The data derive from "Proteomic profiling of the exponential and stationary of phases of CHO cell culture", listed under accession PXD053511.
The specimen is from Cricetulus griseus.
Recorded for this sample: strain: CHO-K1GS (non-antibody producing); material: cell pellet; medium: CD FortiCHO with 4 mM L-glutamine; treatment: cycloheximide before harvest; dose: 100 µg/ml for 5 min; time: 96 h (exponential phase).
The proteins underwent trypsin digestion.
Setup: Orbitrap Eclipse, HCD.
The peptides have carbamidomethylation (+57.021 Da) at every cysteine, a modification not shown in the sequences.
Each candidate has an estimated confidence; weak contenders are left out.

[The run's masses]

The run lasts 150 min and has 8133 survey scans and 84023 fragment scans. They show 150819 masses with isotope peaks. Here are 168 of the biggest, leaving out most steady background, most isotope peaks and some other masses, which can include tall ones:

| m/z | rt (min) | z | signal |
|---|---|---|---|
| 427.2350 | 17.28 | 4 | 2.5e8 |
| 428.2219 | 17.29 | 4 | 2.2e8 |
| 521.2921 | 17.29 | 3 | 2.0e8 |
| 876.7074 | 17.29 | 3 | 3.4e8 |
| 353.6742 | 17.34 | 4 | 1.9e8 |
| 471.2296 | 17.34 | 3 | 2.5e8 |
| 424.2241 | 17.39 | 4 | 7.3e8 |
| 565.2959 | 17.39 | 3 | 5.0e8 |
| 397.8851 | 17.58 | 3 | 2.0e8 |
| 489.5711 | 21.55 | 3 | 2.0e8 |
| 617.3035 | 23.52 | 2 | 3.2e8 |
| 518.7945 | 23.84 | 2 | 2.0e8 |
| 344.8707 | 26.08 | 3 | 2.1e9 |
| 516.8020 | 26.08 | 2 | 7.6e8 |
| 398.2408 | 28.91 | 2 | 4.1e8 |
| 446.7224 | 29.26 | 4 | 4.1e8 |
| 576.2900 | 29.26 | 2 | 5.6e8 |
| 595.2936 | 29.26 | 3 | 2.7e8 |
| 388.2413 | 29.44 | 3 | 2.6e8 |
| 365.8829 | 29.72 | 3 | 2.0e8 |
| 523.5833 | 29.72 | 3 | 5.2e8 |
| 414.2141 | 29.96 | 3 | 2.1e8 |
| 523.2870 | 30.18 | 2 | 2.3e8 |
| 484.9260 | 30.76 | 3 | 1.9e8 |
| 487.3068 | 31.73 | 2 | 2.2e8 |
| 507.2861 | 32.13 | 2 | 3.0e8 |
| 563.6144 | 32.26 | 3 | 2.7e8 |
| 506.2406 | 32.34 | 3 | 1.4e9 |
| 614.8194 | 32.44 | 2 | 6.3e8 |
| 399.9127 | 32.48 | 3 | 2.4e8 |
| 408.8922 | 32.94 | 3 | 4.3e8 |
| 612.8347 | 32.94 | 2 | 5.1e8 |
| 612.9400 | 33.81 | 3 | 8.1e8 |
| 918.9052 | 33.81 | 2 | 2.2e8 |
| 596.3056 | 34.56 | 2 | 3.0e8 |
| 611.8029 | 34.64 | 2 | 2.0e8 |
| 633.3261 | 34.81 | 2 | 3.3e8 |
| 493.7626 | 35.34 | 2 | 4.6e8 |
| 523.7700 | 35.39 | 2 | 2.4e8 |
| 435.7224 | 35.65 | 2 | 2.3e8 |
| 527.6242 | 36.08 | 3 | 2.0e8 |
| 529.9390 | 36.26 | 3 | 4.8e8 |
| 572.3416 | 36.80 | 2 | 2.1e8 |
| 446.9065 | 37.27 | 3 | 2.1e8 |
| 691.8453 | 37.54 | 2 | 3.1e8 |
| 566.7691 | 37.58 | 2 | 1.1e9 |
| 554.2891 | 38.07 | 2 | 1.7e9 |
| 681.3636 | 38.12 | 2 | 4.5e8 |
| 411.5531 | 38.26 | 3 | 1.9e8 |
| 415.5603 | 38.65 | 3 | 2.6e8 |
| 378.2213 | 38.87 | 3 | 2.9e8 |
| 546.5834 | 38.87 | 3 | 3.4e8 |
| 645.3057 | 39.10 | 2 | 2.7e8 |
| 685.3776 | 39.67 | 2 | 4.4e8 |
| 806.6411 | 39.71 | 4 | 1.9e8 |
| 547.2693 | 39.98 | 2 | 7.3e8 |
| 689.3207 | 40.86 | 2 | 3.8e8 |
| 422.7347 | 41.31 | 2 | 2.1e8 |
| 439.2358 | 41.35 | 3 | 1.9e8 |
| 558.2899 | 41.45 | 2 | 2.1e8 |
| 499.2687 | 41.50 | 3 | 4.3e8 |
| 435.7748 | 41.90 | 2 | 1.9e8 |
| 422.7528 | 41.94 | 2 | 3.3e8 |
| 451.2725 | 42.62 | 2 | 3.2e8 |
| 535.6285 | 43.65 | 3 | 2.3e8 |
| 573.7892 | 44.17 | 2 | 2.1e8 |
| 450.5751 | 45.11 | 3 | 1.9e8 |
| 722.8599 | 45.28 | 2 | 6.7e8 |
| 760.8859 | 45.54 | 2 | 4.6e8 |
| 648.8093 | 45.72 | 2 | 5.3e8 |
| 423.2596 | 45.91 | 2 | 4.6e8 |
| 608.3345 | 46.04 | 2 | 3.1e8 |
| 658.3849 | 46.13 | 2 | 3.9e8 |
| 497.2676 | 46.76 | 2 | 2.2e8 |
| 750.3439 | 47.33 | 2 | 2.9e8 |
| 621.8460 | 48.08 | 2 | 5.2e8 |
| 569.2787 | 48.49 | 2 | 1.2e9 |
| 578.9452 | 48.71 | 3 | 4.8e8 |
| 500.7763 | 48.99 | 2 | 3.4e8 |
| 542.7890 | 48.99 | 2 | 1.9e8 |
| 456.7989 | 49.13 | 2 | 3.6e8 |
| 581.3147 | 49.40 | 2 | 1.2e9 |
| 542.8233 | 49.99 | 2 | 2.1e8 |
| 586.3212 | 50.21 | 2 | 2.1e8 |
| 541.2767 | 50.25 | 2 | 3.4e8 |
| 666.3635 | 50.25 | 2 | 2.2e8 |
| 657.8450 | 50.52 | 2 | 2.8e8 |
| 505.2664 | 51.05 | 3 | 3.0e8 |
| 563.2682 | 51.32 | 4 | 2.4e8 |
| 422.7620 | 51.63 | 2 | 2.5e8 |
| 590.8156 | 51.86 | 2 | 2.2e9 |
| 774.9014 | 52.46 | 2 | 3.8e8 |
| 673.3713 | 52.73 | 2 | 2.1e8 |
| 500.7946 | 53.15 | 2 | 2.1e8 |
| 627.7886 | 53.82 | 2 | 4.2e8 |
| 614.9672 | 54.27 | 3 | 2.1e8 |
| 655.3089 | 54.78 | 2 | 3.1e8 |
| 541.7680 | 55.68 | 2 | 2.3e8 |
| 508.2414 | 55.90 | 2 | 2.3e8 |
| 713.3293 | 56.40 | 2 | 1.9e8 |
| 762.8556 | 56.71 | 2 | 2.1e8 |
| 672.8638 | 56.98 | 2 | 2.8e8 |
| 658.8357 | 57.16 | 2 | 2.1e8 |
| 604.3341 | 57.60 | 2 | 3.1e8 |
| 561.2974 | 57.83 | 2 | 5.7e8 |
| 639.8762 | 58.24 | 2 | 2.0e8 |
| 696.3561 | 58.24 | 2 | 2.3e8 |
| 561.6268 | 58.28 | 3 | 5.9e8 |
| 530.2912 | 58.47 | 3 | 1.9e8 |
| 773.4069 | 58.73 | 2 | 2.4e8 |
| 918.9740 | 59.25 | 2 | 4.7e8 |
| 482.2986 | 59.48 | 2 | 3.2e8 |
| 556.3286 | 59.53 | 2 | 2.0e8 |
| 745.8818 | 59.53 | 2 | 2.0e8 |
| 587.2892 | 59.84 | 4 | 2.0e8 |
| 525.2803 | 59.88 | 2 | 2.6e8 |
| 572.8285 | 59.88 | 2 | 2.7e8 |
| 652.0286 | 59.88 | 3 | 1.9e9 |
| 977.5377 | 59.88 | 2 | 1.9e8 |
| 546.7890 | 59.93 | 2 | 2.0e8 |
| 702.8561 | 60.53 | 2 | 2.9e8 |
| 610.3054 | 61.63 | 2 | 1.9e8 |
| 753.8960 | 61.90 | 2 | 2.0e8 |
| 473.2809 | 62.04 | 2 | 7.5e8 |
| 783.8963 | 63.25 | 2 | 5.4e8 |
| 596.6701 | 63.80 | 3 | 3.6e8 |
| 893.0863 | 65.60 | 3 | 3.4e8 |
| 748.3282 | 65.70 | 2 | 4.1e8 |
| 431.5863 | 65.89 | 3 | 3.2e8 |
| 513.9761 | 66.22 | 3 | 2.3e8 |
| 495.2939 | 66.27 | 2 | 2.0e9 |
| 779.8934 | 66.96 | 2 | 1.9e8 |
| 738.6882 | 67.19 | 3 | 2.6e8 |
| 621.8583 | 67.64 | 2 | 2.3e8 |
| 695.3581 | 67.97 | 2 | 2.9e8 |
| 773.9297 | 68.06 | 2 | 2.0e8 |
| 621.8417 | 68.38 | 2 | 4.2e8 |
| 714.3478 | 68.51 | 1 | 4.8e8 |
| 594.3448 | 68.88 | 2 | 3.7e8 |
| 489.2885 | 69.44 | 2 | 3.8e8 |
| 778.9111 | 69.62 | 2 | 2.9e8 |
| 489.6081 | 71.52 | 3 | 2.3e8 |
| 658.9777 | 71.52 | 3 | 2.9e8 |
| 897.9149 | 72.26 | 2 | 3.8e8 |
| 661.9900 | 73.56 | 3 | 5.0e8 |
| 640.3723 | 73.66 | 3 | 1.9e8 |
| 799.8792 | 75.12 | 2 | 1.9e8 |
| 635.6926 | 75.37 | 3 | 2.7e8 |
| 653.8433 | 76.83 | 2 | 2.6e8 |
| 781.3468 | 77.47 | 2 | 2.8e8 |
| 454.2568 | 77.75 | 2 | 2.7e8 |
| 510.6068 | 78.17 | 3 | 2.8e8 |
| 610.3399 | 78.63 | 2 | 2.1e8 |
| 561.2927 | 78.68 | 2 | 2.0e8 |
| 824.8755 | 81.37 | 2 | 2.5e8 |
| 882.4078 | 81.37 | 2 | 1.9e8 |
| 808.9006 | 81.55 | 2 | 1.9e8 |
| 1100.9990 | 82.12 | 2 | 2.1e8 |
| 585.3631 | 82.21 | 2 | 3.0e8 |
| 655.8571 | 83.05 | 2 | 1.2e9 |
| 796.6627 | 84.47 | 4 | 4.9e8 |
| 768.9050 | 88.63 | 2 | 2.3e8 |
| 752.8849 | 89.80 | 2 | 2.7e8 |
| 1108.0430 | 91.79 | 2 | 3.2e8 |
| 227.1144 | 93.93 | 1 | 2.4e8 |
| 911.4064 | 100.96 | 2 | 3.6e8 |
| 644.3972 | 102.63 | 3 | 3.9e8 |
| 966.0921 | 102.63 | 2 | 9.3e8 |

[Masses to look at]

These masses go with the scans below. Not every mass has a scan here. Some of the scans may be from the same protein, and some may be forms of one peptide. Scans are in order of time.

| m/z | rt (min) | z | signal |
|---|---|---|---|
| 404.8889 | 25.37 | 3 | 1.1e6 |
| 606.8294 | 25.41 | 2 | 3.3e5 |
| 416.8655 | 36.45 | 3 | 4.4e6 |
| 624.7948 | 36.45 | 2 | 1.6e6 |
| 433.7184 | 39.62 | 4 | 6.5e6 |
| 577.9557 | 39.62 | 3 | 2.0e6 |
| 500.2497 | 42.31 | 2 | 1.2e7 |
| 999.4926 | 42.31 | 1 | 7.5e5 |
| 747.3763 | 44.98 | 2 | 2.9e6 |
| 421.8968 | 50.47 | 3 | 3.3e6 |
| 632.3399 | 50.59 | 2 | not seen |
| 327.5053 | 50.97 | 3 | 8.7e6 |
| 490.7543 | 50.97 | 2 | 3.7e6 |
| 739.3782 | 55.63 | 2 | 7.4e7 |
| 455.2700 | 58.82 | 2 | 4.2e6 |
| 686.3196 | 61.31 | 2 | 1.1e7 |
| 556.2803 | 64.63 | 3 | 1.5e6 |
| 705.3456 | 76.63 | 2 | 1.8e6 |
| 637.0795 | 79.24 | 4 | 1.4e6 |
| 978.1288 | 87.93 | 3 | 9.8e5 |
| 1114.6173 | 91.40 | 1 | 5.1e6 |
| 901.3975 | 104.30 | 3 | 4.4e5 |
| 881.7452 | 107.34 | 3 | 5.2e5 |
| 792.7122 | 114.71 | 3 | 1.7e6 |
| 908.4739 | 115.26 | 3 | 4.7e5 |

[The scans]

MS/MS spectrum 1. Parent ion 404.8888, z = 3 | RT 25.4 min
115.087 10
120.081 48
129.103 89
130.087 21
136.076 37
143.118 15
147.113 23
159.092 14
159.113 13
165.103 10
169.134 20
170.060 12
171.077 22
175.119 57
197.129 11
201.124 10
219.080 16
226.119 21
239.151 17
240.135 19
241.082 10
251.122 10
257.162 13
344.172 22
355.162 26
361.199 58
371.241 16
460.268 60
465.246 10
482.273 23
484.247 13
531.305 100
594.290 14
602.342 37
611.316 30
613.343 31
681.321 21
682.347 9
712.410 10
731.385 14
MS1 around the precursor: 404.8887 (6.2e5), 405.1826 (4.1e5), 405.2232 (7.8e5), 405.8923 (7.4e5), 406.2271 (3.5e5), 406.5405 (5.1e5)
Matched peaks:
  120.081 b(2)-H2O²⁺
  159.092 W immonium
  175.119 y(1)
  226.119 int QP
  239.151 b(2)-H2O
  240.135 b(2)-NH3
  257.162 b(2)
  344.172 y(2)-NH3
  355.162 int PQE
  361.199 y(2)
  460.268 y(3)
  465.246 b(4)-NH3
  482.273 b(4)
  531.305 y(4)
  594.290 b(5)-NH3
  602.342 y(5)
  611.316 b(5)
  682.347 b(6)
  731.385 y(6)
Leading candidate: KQPQEAAVWR
Estimated confidence: 0.99
Alternatives: n/a
From: Prenylcysteine oxidase-like isoform X2 (Pcyox1l, A0A9J7FIS1)

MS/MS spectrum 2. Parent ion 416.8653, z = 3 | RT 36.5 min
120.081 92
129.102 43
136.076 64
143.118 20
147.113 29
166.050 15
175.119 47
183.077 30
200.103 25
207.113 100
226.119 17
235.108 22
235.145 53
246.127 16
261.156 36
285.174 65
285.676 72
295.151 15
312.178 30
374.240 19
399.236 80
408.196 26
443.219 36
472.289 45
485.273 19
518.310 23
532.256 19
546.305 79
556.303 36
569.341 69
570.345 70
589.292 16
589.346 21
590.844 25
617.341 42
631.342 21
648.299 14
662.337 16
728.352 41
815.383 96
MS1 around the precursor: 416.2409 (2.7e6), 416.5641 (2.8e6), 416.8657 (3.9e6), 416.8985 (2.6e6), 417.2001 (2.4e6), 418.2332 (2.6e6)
Matched peaks:
  120.081 F immonium
  175.119 y(1)
  183.077 b(2)-NH3
  200.103 b(2)
  295.151 y(2)-NH3
  312.178 y(2)
  408.196 y(7)²⁺
  443.219 y(3)
  556.303 y(4)
  728.352 y(6)
  815.383 y(7)
Leading candidate: AQSFSGDLMHR
Estimated confidence: 0.99
Alternatives: n/a
From: Transmembrane protein 87A (Tmem87a, A0A8C2LJ03)
Probable co-eluting peptide: RIEFAEQINK, charge 3, m/z 416.56; its peaks: y(1) 147.113, y(2) 261.156, y(3) 374.240, b(3) 399.236, b(4) 546.305, b(5) 617.341, y(5) 631.342

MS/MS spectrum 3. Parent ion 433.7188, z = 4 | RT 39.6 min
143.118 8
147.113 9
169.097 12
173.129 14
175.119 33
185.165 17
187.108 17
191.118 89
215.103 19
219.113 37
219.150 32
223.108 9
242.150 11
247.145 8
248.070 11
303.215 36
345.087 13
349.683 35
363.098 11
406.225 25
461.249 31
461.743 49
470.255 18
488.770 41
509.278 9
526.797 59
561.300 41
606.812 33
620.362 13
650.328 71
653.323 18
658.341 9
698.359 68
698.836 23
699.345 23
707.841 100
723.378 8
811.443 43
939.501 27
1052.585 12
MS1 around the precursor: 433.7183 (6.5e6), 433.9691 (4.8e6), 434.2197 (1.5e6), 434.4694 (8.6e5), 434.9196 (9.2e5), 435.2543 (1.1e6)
Matched peaks:
  175.119 y(1)
  187.108 int VD-CO
  191.118 a(2)
  215.103 int VD
  219.113 b(2)
  219.150 int FV-CO
  242.150 int LQ
  247.145 int FV
  248.070 int SC
  303.215 y(2)
  345.087 int DSC-H2O
  349.683 y(5)²⁺
  363.098 int DSC
  406.225 y(6)²⁺
  461.249 y(7)-H2O²⁺
  461.743 y(7)-NH3²⁺
  470.255 y(7)²⁺
  526.797 y(8)²⁺
  561.300 y(4)
  606.812 y(9)²⁺
  650.328 y(10)²⁺
  698.359 y(5)
  698.836 y(11)-H2O²⁺
  707.841 y(11)²⁺
  811.443 y(6)
  939.501 y(7)
  1052.585 y(8)
Leading candidate: AFVDSCLQLHEEKR
Estimated confidence: 0.99
Alternatives: n/a
From: Long-chain specific acyl-CoA dehydrogenase, mitochondrial (Acadl, A0A061IJV6)

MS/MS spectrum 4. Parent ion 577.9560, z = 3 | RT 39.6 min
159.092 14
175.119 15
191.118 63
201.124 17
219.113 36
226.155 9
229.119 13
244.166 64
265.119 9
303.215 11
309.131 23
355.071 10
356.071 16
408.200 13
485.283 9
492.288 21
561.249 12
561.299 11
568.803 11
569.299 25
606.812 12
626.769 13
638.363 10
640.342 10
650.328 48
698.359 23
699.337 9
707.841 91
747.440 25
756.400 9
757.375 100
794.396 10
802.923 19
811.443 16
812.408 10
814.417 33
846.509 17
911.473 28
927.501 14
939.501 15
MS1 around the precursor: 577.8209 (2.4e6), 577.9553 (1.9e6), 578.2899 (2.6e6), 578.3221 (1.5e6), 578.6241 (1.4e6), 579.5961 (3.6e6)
Same neutral mass as scan 3, at another charge and at about the same time. The peaks in common include scan 3's y(2), y(4), y(5), y(6), y(7), y(9)²⁺, y(10)²⁺ and y(11)²⁺.
Matched peaks:
  175.119 y(1)
  191.118 a(2)
  219.113 b(2)
  303.215 y(2)
  561.299 y(4)
  606.812 y(9)²⁺
  650.328 y(10)²⁺
  698.359 y(5)
  707.841 y(11)²⁺
  757.375 y(12)²⁺
  811.443 y(6)
  939.501 y(7)
Leading candidate: AFVDSCLQLHEEKR
Estimated confidence: 0.99
Alternatives: n/a
From: Long-chain specific acyl-CoA dehydrogenase, mitochondrial (Acadl, A0A061IJV6)

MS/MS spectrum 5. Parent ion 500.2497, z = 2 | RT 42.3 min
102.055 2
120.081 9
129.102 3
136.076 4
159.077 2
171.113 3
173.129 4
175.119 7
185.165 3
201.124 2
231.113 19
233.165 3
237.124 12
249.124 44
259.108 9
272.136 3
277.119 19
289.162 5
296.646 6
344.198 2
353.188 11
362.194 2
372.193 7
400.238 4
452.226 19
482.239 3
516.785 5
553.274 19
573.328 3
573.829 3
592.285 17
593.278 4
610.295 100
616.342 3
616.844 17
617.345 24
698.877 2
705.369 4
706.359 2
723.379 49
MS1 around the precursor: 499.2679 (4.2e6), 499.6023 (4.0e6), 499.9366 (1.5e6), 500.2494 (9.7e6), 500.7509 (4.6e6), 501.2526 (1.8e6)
Matched peaks:
  102.055 a(1)
  120.081 F immonium
  136.076 Y immonium
  159.077 int GT
  171.113 int LG
  175.119 y(1)
  249.124 a(2)
  259.108 b(2)-H2O
  272.136 y(2)-NH3
  277.119 b(2)
  289.162 y(2)
  296.646 y(5)-H2O²⁺
  353.188 y(6)-H2O²⁺
  362.194 y(6)²⁺
  372.193 b(3)-H2O
  452.226 y(3)
  553.274 y(4)
  592.285 y(5)-H2O
  610.295 y(5)
  705.369 y(6)-H2O
  706.359 y(6)-NH3
  723.379 y(6)
Leading candidate: EFLGTYNR
Estimated confidence: 0.99
Alternatives: n/a
From: Mitochondrial import inner membrane translocase subunit (Timm9, G3IMX4)

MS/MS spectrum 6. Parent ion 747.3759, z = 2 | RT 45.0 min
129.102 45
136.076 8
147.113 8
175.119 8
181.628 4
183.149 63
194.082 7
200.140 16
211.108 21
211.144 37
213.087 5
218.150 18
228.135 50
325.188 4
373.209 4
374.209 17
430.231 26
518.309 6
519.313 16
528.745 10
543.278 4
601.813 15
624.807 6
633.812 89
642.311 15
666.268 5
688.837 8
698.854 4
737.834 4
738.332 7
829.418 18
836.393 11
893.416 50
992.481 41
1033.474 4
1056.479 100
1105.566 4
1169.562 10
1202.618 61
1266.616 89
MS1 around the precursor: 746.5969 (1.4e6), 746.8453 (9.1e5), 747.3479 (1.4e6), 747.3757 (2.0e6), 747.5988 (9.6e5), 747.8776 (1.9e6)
Matched peaks:
  136.076 Y immonium
  175.119 y(1)
  183.149 int PI-CO
  200.140 a(2)
  211.108 b(2)-NH3
  211.144 int PI
  228.135 b(2)
  325.188 b(3)
  374.209 int PIY
  528.745 y(9)²⁺
  601.813 y(11)-CH4SO²⁺
  624.807 y(11)-H2O²⁺
  633.812 y(11)²⁺
  688.837 y(12)-H2O²⁺
  829.418 y(8)-CH4SO
  836.393 y(7)
  893.416 y(8)
  992.481 y(9)-CH4SO
  1056.479 y(9)
  1105.566 y(10)-CH4SO
  1169.562 y(10)
  1202.618 y(11)-CH4SO
  1266.616 y(11)
Leading candidate: VQPIYGGTNEIM[+15.9949]R
Estimated confidence: 0.99
Alternatives: n/a
From: Long-chain specific acyl-CoA dehydrogenase, mitochondrial (Acadl, A0A061IJV6)

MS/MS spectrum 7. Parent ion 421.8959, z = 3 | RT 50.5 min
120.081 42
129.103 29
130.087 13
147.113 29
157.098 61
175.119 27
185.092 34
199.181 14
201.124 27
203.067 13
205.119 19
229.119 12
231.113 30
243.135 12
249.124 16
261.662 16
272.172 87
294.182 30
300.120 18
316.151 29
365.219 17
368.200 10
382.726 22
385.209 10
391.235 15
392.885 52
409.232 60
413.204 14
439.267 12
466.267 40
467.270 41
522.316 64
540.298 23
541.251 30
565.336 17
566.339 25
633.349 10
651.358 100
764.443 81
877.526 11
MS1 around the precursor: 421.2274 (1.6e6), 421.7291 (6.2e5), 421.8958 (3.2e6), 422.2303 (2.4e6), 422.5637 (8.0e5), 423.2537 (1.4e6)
Matched peaks:
  157.098 a(2)
  175.119 y(1)
  185.092 b(2)
  201.124 int DI-CO
  203.067 int SD
  205.119 y(3)²⁺
  229.119 int DI
  243.135 int LE
  261.662 y(4)²⁺
  272.172 y(2)
  300.120 int PSD
  316.151 int SDI
  382.726 y(6)²⁺
  392.885 y(10)³⁺
  409.232 y(3)
  413.204 int PSDI
  439.267 y(7)²⁺
  522.316 y(4)
  540.298 y(9)²⁺
  633.349 y(5)-H2O
  651.358 y(5)
  764.443 y(6)
  877.526 y(7)
Leading candidate: SPSDILEIHPR
Estimated confidence: 0.99
Alternatives: n/a
From: Ethanolaminephosphotransferase 1 (Selenoi, A0A9J7HWM3)

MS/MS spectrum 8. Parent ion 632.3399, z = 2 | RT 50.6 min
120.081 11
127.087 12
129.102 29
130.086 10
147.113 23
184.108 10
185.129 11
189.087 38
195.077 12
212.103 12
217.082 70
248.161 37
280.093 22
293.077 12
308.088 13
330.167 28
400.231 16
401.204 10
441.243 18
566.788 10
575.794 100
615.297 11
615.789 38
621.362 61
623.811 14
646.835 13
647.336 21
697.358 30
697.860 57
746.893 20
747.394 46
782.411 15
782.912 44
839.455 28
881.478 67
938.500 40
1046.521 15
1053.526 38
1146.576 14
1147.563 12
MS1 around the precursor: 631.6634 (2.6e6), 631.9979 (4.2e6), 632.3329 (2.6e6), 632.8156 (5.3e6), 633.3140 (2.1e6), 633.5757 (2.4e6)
Matched peaks: no ion series assigned
Leading candidate: SPSDILEIHPR
Estimated confidence: 0.60
Alternatives: GRREFTQEIK, probability 0.05
Different peptides fit this precursor.
From: Ethanolaminephosphotransferase 1 (Selenoi, A0A9J7HWM3), if the peptide is right

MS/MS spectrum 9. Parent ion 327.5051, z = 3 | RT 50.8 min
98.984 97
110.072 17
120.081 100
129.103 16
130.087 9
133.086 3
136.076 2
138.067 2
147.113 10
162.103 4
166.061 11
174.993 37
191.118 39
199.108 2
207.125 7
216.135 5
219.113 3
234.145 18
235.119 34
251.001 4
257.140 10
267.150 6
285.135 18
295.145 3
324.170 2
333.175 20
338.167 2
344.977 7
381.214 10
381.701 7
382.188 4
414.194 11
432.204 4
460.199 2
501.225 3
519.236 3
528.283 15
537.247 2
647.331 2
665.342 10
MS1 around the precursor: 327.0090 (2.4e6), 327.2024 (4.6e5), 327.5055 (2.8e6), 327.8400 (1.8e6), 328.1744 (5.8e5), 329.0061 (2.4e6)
Matched peaks:
  110.072 H immonium
  120.081 F immonium
  129.103 y(1)-H2O
  130.087 y(1)-NH3
  147.113 y(1)
  191.118 a(2)
  207.125 int PH-CO
  216.135 y(2)-H2O
  219.113 b(2)
  234.145 y(2)
  235.119 int PH
  257.140 int HF-CO
  267.150 int FF-CO
  285.135 int HF
  295.145 int FF
  324.170 y(5)-H2O²⁺
  333.175 y(5)²⁺
  381.214 y(3)
  381.701 y(6)²⁺
  382.188 int FPH
  432.204 int HFF
  519.236 int HFFS
  528.283 y(4)
  647.331 y(5)-H2O
  665.342 y(5)
Leading candidate: AFPHFFSK
Estimated confidence: 0.99
Alternatives: n/a
From: Cytochrome b-c1 complex subunit 8 (LOC100763175, A0A3L7GN27)

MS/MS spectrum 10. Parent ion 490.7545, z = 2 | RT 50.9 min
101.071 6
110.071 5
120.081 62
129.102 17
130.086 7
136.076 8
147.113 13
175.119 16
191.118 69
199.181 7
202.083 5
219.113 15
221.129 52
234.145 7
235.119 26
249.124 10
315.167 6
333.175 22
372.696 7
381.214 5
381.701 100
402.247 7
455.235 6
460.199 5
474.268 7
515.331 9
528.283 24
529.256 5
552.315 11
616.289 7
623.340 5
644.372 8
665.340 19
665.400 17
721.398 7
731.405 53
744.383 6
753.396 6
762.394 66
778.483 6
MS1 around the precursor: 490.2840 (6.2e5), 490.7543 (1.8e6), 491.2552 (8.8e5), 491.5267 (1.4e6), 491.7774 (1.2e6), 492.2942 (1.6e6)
Same neutral mass as scan 9, at another charge and at about the same time. Recurring here: scan 9's b(2), y(1), y(2), y(3), y(4), y(5), y(5)²⁺ and y(6)²⁺.
Matched peaks:
  110.071 H immonium
  120.081 F immonium
  129.102 y(1)-H2O
  130.086 y(1)-NH3
  147.113 y(1)
  191.118 a(2)
  219.113 b(2)
  234.145 y(2)
  235.119 int PH
  333.175 y(5)²⁺
  372.696 y(6)-H2O²⁺
  381.214 y(3)
  381.701 y(6)²⁺
  455.235 y(7)²⁺
  528.283 y(4)
  529.256 int FPHF
  616.289 int PHFFS
  665.340 y(5)
  744.383 y(6)-H2O
  762.394 y(6)
Leading candidate: AFPHFFSK
Estimated confidence: 0.99
Alternatives: n/a
From: Cytochrome b-c1 complex subunit 8 (LOC100763175, A0A3L7GN27)

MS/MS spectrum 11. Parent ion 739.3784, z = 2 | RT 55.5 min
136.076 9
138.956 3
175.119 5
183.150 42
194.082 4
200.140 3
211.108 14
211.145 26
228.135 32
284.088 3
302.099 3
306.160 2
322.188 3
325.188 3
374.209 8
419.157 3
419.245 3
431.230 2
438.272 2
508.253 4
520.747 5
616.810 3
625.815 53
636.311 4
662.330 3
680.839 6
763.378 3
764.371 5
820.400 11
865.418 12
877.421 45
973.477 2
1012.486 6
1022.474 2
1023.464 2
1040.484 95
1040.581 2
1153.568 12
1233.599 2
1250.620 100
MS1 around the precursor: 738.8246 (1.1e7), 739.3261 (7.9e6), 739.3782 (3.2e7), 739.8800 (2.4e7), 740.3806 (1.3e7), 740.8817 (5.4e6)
Relative to scan 6, this peptide measures about 15.99 Da lighter. The peaks in common include that scan's b(2), b(3) and y(1). Shifted by that mass, divided by the ion's charge: that scan's y(7) to 820.400, y(8) to 877.421, y(9) to 1040.484, y(9)²⁺ to 520.747, y(10) to 1153.568.
Matched peaks:
  136.076 Y immonium
  175.119 y(1)
  183.150 int PI-CO
  200.140 a(2)
  211.108 b(2)-NH3
  211.145 int PI
  228.135 b(2)
  306.160 y(2)
  325.188 b(3)
  374.209 int PIY
  419.245 y(3)
  431.230 int PIYG
  438.272 b(4)
  520.747 y(9)²⁺
  616.810 y(11)-H2O²⁺
  625.815 y(11)²⁺
  662.330 y(5)
  680.839 y(12)-H2O²⁺
  763.378 y(6)
  820.400 y(7)
  877.421 y(8)
  1022.474 y(9)-H2O
  1023.464 y(9)-NH3
  1040.484 y(9)
  1153.568 y(10)
  1233.599 y(11)-NH3
  1250.620 y(11)
Leading candidate: VQPIYGGTNEIMR
Estimated confidence: 0.99
Alternatives: n/a
From: Long-chain specific acyl-CoA dehydrogenase, mitochondrial (Acadl, A0A061IJV6)
Probable co-eluting peptide: EGDYFTQQGEFR, charge 2, m/z 738.83; its peaks: b(3) 302.099, y(2) 322.188, y(4) 508.253, y(5) 636.311, y(6) 764.371, y(7) 865.418, y(8) 1012.486

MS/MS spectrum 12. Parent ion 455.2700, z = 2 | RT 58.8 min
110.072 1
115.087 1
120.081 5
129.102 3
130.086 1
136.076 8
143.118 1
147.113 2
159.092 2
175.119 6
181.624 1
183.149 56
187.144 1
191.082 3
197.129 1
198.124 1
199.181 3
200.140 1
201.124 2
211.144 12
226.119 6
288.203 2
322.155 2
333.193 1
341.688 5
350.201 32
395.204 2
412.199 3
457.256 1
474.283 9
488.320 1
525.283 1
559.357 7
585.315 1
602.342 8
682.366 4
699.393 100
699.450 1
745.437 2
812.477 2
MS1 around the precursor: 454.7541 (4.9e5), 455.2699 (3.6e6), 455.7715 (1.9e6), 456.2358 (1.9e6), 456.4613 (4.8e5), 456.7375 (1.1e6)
Matched peaks:
  159.092 W immonium
  175.119 y(1)
  183.149 a(2)
  198.124 int PQ-CO
  211.144 b(2)
  226.119 int PQ
  288.203 y(2)
  341.688 y(5)-NH3²⁺
  350.201 y(5)²⁺
  412.199 int PQW
  457.256 y(3)-NH3
  474.283 y(3)
  525.283 int IPQW
  585.315 y(4)-NH3
  602.342 y(4)
  682.366 y(5)-NH3
  699.393 y(5)
  812.477 y(6)
Leading candidate: PIPQWIR
Estimated confidence: 0.90
Alternatives: n/a

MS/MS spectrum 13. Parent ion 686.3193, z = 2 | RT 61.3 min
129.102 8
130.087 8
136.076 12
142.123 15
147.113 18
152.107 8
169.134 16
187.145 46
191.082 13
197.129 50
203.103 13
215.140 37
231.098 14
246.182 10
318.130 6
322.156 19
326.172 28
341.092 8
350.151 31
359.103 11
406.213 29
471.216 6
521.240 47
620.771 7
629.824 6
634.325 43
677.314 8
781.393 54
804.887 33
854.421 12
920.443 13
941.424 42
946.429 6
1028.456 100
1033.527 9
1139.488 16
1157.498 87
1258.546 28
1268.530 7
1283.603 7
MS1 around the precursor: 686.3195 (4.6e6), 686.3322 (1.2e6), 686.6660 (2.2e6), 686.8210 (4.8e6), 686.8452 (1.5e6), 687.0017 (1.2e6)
Matched peaks:
  129.102 y(1)-H2O
  130.087 y(1)-NH3
  147.113 y(1)
  187.145 a(2)
  197.129 b(2)-H2O
  203.103 int TE-CO
  215.140 b(2)
  231.098 int TE
  246.182 y(2)
  318.130 int TES
  326.172 b(3)-H2O
  406.213 y(3)
  471.216 y(7)²⁺
  521.240 y(4)
  620.771 y(10)-H2O²⁺
  634.325 y(5)
  677.314 precursor-H2O²⁺
  781.393 y(6)
  941.424 y(7)
  1028.456 y(8)
  1139.488 y(9)-H2O
  1157.498 y(9)
  1258.546 y(10)
Leading candidate: LTESCFLDCVK
Estimated confidence: 0.99
Alternatives: n/a
From: Mitochondrial import inner membrane translocase subunit (Timm9, G3IMX4)

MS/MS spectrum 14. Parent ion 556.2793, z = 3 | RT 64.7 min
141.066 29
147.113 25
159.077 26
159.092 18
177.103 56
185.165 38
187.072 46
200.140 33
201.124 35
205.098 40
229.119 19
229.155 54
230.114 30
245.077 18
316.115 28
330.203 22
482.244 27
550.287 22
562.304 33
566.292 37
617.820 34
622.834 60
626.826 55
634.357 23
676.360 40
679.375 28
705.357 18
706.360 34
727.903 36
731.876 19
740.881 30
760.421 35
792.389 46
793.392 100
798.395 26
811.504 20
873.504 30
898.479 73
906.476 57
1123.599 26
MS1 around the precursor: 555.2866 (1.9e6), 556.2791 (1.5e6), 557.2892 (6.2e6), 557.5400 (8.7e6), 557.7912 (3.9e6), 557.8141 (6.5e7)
Matched peaks:
  147.113 y(1)
  159.077 a(2)
  187.072 b(2)
  316.115 b(3)
  562.304 y(9)²⁺
  617.820 y(10)-H2O²⁺
  626.826 y(10)²⁺
  676.360 y(11)²⁺
  731.876 y(12)-H2O²⁺
  740.881 y(12)²⁺
  760.421 y(6)
  798.395 y(13)²⁺
  873.504 y(7)
  1123.599 y(9)
Leading candidate: ADEVESYLENLKEK
Estimated confidence: 0.99
Alternatives: n/a
From: Transmembrane protein 87A (Tmem87a, A0A8C2LJ03)

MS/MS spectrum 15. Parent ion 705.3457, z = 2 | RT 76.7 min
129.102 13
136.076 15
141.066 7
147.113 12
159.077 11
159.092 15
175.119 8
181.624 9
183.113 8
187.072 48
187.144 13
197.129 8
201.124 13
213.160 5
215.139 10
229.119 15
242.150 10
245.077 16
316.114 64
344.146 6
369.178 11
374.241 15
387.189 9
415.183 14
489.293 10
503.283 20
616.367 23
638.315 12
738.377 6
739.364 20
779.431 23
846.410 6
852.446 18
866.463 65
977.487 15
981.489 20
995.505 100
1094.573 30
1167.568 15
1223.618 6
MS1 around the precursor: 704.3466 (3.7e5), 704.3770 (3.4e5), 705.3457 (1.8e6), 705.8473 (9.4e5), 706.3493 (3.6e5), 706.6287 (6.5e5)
Against scan 14, the neutral mass is about 257.14 Da lighter. Shared peaks include that scan's b(2), b(3) and y(1). Shifted by that mass: that scan's y(6) to 503.283 (y(4) here), y(7) to 616.367 (y(5) here), y(9) to 866.463 (y(7) here).
Matched peaks:
  129.102 y(1)-H2O
  136.076 Y immonium
  147.113 y(1)
  159.077 a(2)
  187.072 b(2)
  201.124 int EV-CO
  229.119 int EV
  245.077 int DE
  316.114 b(3)
  344.146 int DEV
  374.241 y(3)
  387.189 a(4)
  415.183 b(4)
  503.283 y(4)
  616.367 y(5)
  779.431 y(6)
  866.463 y(7)
  977.487 y(8)-H2O
  995.505 y(8)
  1094.573 y(9)
  1223.618 y(10)
Leading candidate: ADEVESYLENLK
Estimated confidence: 0.99
Alternatives: n/a
From: Transmembrane protein 87A (Tmem87a, A0A8C2LJ03)
Probable co-eluting peptide: AAVWEITGAEFSK, charge 2, m/z 704.86; its peaks: b(3) 242.150, y(6) 638.315, y(7) 739.364, y(8) 852.446, y(9) 981.489, y(10) 1167.568

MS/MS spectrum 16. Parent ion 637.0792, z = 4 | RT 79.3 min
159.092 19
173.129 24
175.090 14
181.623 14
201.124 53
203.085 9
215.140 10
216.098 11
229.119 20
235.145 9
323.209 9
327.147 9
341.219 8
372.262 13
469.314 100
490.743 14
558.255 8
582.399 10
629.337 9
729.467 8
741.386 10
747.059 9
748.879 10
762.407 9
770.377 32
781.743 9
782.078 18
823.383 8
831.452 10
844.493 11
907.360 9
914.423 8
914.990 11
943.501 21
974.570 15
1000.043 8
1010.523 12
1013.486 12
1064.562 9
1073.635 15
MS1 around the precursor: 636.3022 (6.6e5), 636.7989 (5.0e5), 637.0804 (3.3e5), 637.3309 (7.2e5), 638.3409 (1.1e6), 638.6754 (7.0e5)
Matched peaks:
  175.090 a(2)
  203.085 b(2)
  629.337 y(17)³⁺
  762.407 y(6)
  781.743 y(21)³⁺
  782.078 y(21)³⁺ 13C
  914.990 y(16)²⁺
  943.501 y(17)²⁺
  1000.043 y(18)²⁺
  1013.486 b(19)-H2O²⁺
  1064.562 y(19)²⁺
Leading candidate: MASQELGPAVDKDKEALMEEILK
Estimated confidence: 0.90
Alternatives: n/a
From: Protein bicaudal D homolog 2 isoform X2 (Bicd2, A0A9J7FT12)

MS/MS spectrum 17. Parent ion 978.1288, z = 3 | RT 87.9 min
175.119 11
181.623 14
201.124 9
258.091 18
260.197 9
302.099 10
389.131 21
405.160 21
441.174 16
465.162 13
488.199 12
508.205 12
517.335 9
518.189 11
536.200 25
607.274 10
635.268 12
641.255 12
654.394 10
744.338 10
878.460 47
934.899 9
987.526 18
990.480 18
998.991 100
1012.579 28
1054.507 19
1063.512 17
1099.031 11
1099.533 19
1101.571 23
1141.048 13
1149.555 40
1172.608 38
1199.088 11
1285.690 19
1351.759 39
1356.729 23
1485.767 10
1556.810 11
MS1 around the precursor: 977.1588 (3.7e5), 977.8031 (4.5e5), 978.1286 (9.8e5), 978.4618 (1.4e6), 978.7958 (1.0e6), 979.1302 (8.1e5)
Matched peaks:
  201.124 int VT
  260.197 y(2)
  302.099 int DDA
  389.131 int SDDA
  441.174 int PNND
  465.162 b(4)
  508.205 a(5)
  517.335 y(5)
  518.189 b(5)-H2O
  536.200 b(5)
  607.274 a(6)
  635.268 b(6)
  641.255 int PNNDAE
  654.394 y(6)
  987.526 y(9)
  990.480 y(19)-NH3²⁺
  998.991 y(19)²⁺
  1054.507 y(20)-H2O²⁺
  1063.512 y(20)²⁺
  1099.031 y(21)²⁺
  1099.533 y(21)²⁺ 13C
  1101.571 y(10)
  1141.048 y(22)-NH3²⁺
  1149.555 y(22)²⁺
  1172.608 y(11)
  1199.088 y(23)²⁺
  1285.690 y(12)
  1356.729 y(13)
  1485.767 y(14)
  1556.810 y(15)
Leading candidate: FSDDAVTAEPNNDAEALANGFEHSGLLK
Estimated confidence: 0.99
Alternatives: n/a
From: Protein bicaudal D homolog 2 isoform X2 (Bicd2, A0A9J7FT12)

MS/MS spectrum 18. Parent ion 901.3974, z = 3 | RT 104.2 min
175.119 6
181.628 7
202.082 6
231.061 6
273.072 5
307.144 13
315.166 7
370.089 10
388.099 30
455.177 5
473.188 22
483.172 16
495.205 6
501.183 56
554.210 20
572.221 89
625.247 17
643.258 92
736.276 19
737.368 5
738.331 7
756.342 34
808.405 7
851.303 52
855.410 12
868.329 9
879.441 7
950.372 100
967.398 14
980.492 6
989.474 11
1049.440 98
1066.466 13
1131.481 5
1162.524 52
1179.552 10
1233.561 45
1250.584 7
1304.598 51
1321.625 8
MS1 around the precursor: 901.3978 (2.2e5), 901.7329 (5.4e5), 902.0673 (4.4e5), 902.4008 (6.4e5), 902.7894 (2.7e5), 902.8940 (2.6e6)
Matched peaks: no ion series assigned
Leading candidate: no peptide assigned

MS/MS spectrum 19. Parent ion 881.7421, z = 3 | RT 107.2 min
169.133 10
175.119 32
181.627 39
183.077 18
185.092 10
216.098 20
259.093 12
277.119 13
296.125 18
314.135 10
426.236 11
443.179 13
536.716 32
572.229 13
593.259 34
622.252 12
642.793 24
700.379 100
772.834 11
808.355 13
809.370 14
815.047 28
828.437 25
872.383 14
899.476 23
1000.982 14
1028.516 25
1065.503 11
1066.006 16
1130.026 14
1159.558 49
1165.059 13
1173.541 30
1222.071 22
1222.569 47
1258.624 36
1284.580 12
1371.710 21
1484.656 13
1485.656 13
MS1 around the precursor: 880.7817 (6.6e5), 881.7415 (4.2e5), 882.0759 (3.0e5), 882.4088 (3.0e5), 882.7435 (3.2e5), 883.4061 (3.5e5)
Matched peaks:
  175.119 y(1)
  183.077 b(2)-H2O
  185.092 int PS
  259.093 int EE
  296.125 int PSE-H2O
  314.135 int PSE
  443.179 int PSEE
  700.379 y(5)
  808.355 b(14)²⁺
  815.047 y(20)³⁺
  828.437 y(6)
  899.476 y(7)
  1000.982 y(16)²⁺
  1028.516 y(8)
  1065.503 y(17)²⁺
  1066.006 y(17)²⁺ 13C
  1130.026 y(18)²⁺
  1159.558 y(9)
  1173.541 y(19)²⁺
  1222.071 y(20)²⁺
  1222.569 y(20)²⁺ 13C
  1258.624 y(10)
  1371.710 y(11)
  1484.656 b(13)
  1485.656 b(13) 13C
Leading candidate: [+42.0106]-SAPSEEEEYAHLVMEAQPEWLR
Estimated confidence: 0.99
Alternatives: n/a
From: Protein bicaudal D homolog 2 isoform X2 (Bicd2, A0A9J7FT12)

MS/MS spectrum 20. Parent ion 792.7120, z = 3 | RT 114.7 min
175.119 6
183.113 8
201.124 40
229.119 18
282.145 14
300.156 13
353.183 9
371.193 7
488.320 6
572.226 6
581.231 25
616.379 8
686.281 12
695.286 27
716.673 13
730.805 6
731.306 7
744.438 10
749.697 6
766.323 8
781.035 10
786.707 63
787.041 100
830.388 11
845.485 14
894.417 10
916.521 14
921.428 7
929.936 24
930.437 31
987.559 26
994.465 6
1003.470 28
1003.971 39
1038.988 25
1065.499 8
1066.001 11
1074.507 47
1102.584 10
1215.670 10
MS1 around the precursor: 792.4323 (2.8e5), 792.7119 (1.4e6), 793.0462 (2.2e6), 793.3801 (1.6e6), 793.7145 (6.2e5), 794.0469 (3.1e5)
Matched peaks:
  201.124 int LD-CO
  229.119 int LD
  282.145 b(3)-H2O
  300.156 b(3)
  786.707 precursor-H2O³⁺
  787.041 precursor-NH3³⁺
  830.388 b(15)²⁺
  894.417 b(16)²⁺
  921.428 b(17)-NH3²⁺
  929.936 b(17)²⁺
  930.437 b(17)²⁺ 13C
  994.465 b(18)-H2O²⁺
  1003.470 b(18)²⁺
  1003.971 b(18)²⁺ 13C
  1038.988 y(18)²⁺
Leading candidate: ALDDTRSVNGEEERSQAFHSK
Estimated confidence: 0.70
Alternatives: n/a
From: Transforming acidic coiled-coil-containing protein 2 (I79_023737, G3IIR3), if the peptide is right

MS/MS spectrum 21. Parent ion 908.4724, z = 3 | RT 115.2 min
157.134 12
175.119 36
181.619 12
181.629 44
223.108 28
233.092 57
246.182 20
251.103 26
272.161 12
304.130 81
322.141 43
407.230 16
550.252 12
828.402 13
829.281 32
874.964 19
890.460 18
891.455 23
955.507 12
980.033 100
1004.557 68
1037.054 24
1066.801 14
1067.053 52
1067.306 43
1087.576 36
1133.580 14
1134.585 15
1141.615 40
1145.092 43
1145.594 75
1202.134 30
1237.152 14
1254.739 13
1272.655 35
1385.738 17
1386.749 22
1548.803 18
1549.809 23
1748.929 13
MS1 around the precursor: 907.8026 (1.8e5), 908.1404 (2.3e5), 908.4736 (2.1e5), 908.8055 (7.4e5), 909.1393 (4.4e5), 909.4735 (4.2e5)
Matched peaks:
  223.108 a(2)
  233.092 b(2)-H2O
  246.182 y(2)
  251.103 b(2)
  272.161 int SAL
  304.130 b(3)-H2O
  322.141 b(3)
  550.252 b(5)
  874.964 y(14)²⁺
  980.033 y(16)²⁺
  1004.557 y(8)
  1037.054 y(17)²⁺
  1087.576 y(18)²⁺
  1141.615 y(9)
  1145.092 y(19)²⁺
  1145.594 y(19)²⁺ 13C
  1237.152 y(21)²⁺
  1272.655 y(10)
  1385.738 y(11)
  1386.749 y(11) 13C
  1548.803 y(12)
  1549.809 y(12) 13C
  1748.929 y(14)
Leading candidate: YSALDTNPLSLYIMHPFWNTIVK
Estimated confidence: 0.99
Alternatives: n/a
From: Ethanolaminephosphotransferase 1 (Selenoi, A0A9J7HWM3)

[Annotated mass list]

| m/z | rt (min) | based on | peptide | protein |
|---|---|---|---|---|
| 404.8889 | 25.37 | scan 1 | KQPQEAAVWR | Pcyox1l |
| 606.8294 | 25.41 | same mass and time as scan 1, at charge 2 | KQPQEAAVWR | Pcyox1l |
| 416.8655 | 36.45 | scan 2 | AQSFSGDLMHR | Tmem87a |
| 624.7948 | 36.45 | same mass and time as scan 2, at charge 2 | AQSFSGDLMHR | Tmem87a |
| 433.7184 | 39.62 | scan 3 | AFVDSCLQLHEEKR | Acadl |
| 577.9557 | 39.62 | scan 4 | AFVDSCLQLHEEKR | Acadl |
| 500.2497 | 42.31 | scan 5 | EFLGTYNR | Timm9 |
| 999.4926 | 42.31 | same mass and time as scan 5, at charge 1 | EFLGTYNR | Timm9 |
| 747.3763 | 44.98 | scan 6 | VQPIYGGTNEIM[+15.9949]R | Acadl |
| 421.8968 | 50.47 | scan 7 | SPSDILEIHPR | Selenoi |
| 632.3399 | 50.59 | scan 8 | SPSDILEIHPR (uncertain) | Selenoi, if the peptide is right |
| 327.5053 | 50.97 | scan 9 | AFPHFFSK | Cytochrome b-c1 complex subunit 8 (A0A3L7GN27) |
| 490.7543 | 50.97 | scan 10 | AFPHFFSK | Cytochrome b-c1 complex subunit 8 (A0A3L7GN27) |
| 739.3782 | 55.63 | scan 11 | VQPIYGGTNEIMR | Acadl |
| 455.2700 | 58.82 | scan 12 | PIPQWIR | - |
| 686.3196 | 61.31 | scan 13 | LTESCFLDCVK | Timm9 |
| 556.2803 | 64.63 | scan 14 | ADEVESYLENLKEK | Tmem87a |
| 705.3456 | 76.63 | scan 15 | ADEVESYLENLK | Tmem87a |
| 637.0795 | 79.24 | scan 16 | MASQELGPAVDKDKEALMEEILK | Bicd2 |
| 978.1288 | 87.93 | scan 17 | FSDDAVTAEPNNDAEALANGFEHSGLLK | Bicd2 |
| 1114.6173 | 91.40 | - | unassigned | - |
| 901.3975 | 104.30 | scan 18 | unassigned | - |
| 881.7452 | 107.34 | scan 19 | [+42.0106]-SAPSEEEEYAHLVMEAQPEWLR | Bicd2 |
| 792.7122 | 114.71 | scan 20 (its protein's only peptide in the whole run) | ALDDTRSVNGEEERSQAFHSK (uncertain) | Transforming acidic coiled-coil-containing protein 2 (G3IIR3), if the peptide is right (rests on one peptide) |
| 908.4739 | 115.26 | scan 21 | YSALDTNPLSLYIMHPFWNTIVK | Selenoi |

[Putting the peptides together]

- Scans 2, 14 and 15: 3 peptides of Transmembrane protein 87A (Tmem87a, A0A8C2LJ03). These scans cover residues 102-115 and 138-148 of its 560 residues.
- Scans 3, 4, 6 and 11: 2 peptides of Long-chain specific acyl-CoA dehydrogenase, mitochondrial (Acadl, A0A061IJV6). These scans cover residues 346-359 and 407-419 of its 430 residues.
- Scans 5 and 13: 2 peptides of Mitochondrial import inner membrane translocase subunit (Timm9, G3IMX4). These scans cover residues 16-34 of its 89 residues.
- Scans 7 and 21: 2 peptides of Ethanolaminephosphotransferase 1 (Selenoi, A0A9J7HWM3). These scans cover residues 20-42 and 280-290 of its 398 residues. Scan 8 may belong here too.
- Scans 16, 17 and 19: 3 peptides of Protein bicaudal D homolog 2 isoform X2 (Bicd2, A0A9J7FT12). These scans cover residues 2-23, 285-312 and 652-674 of its 851 residues.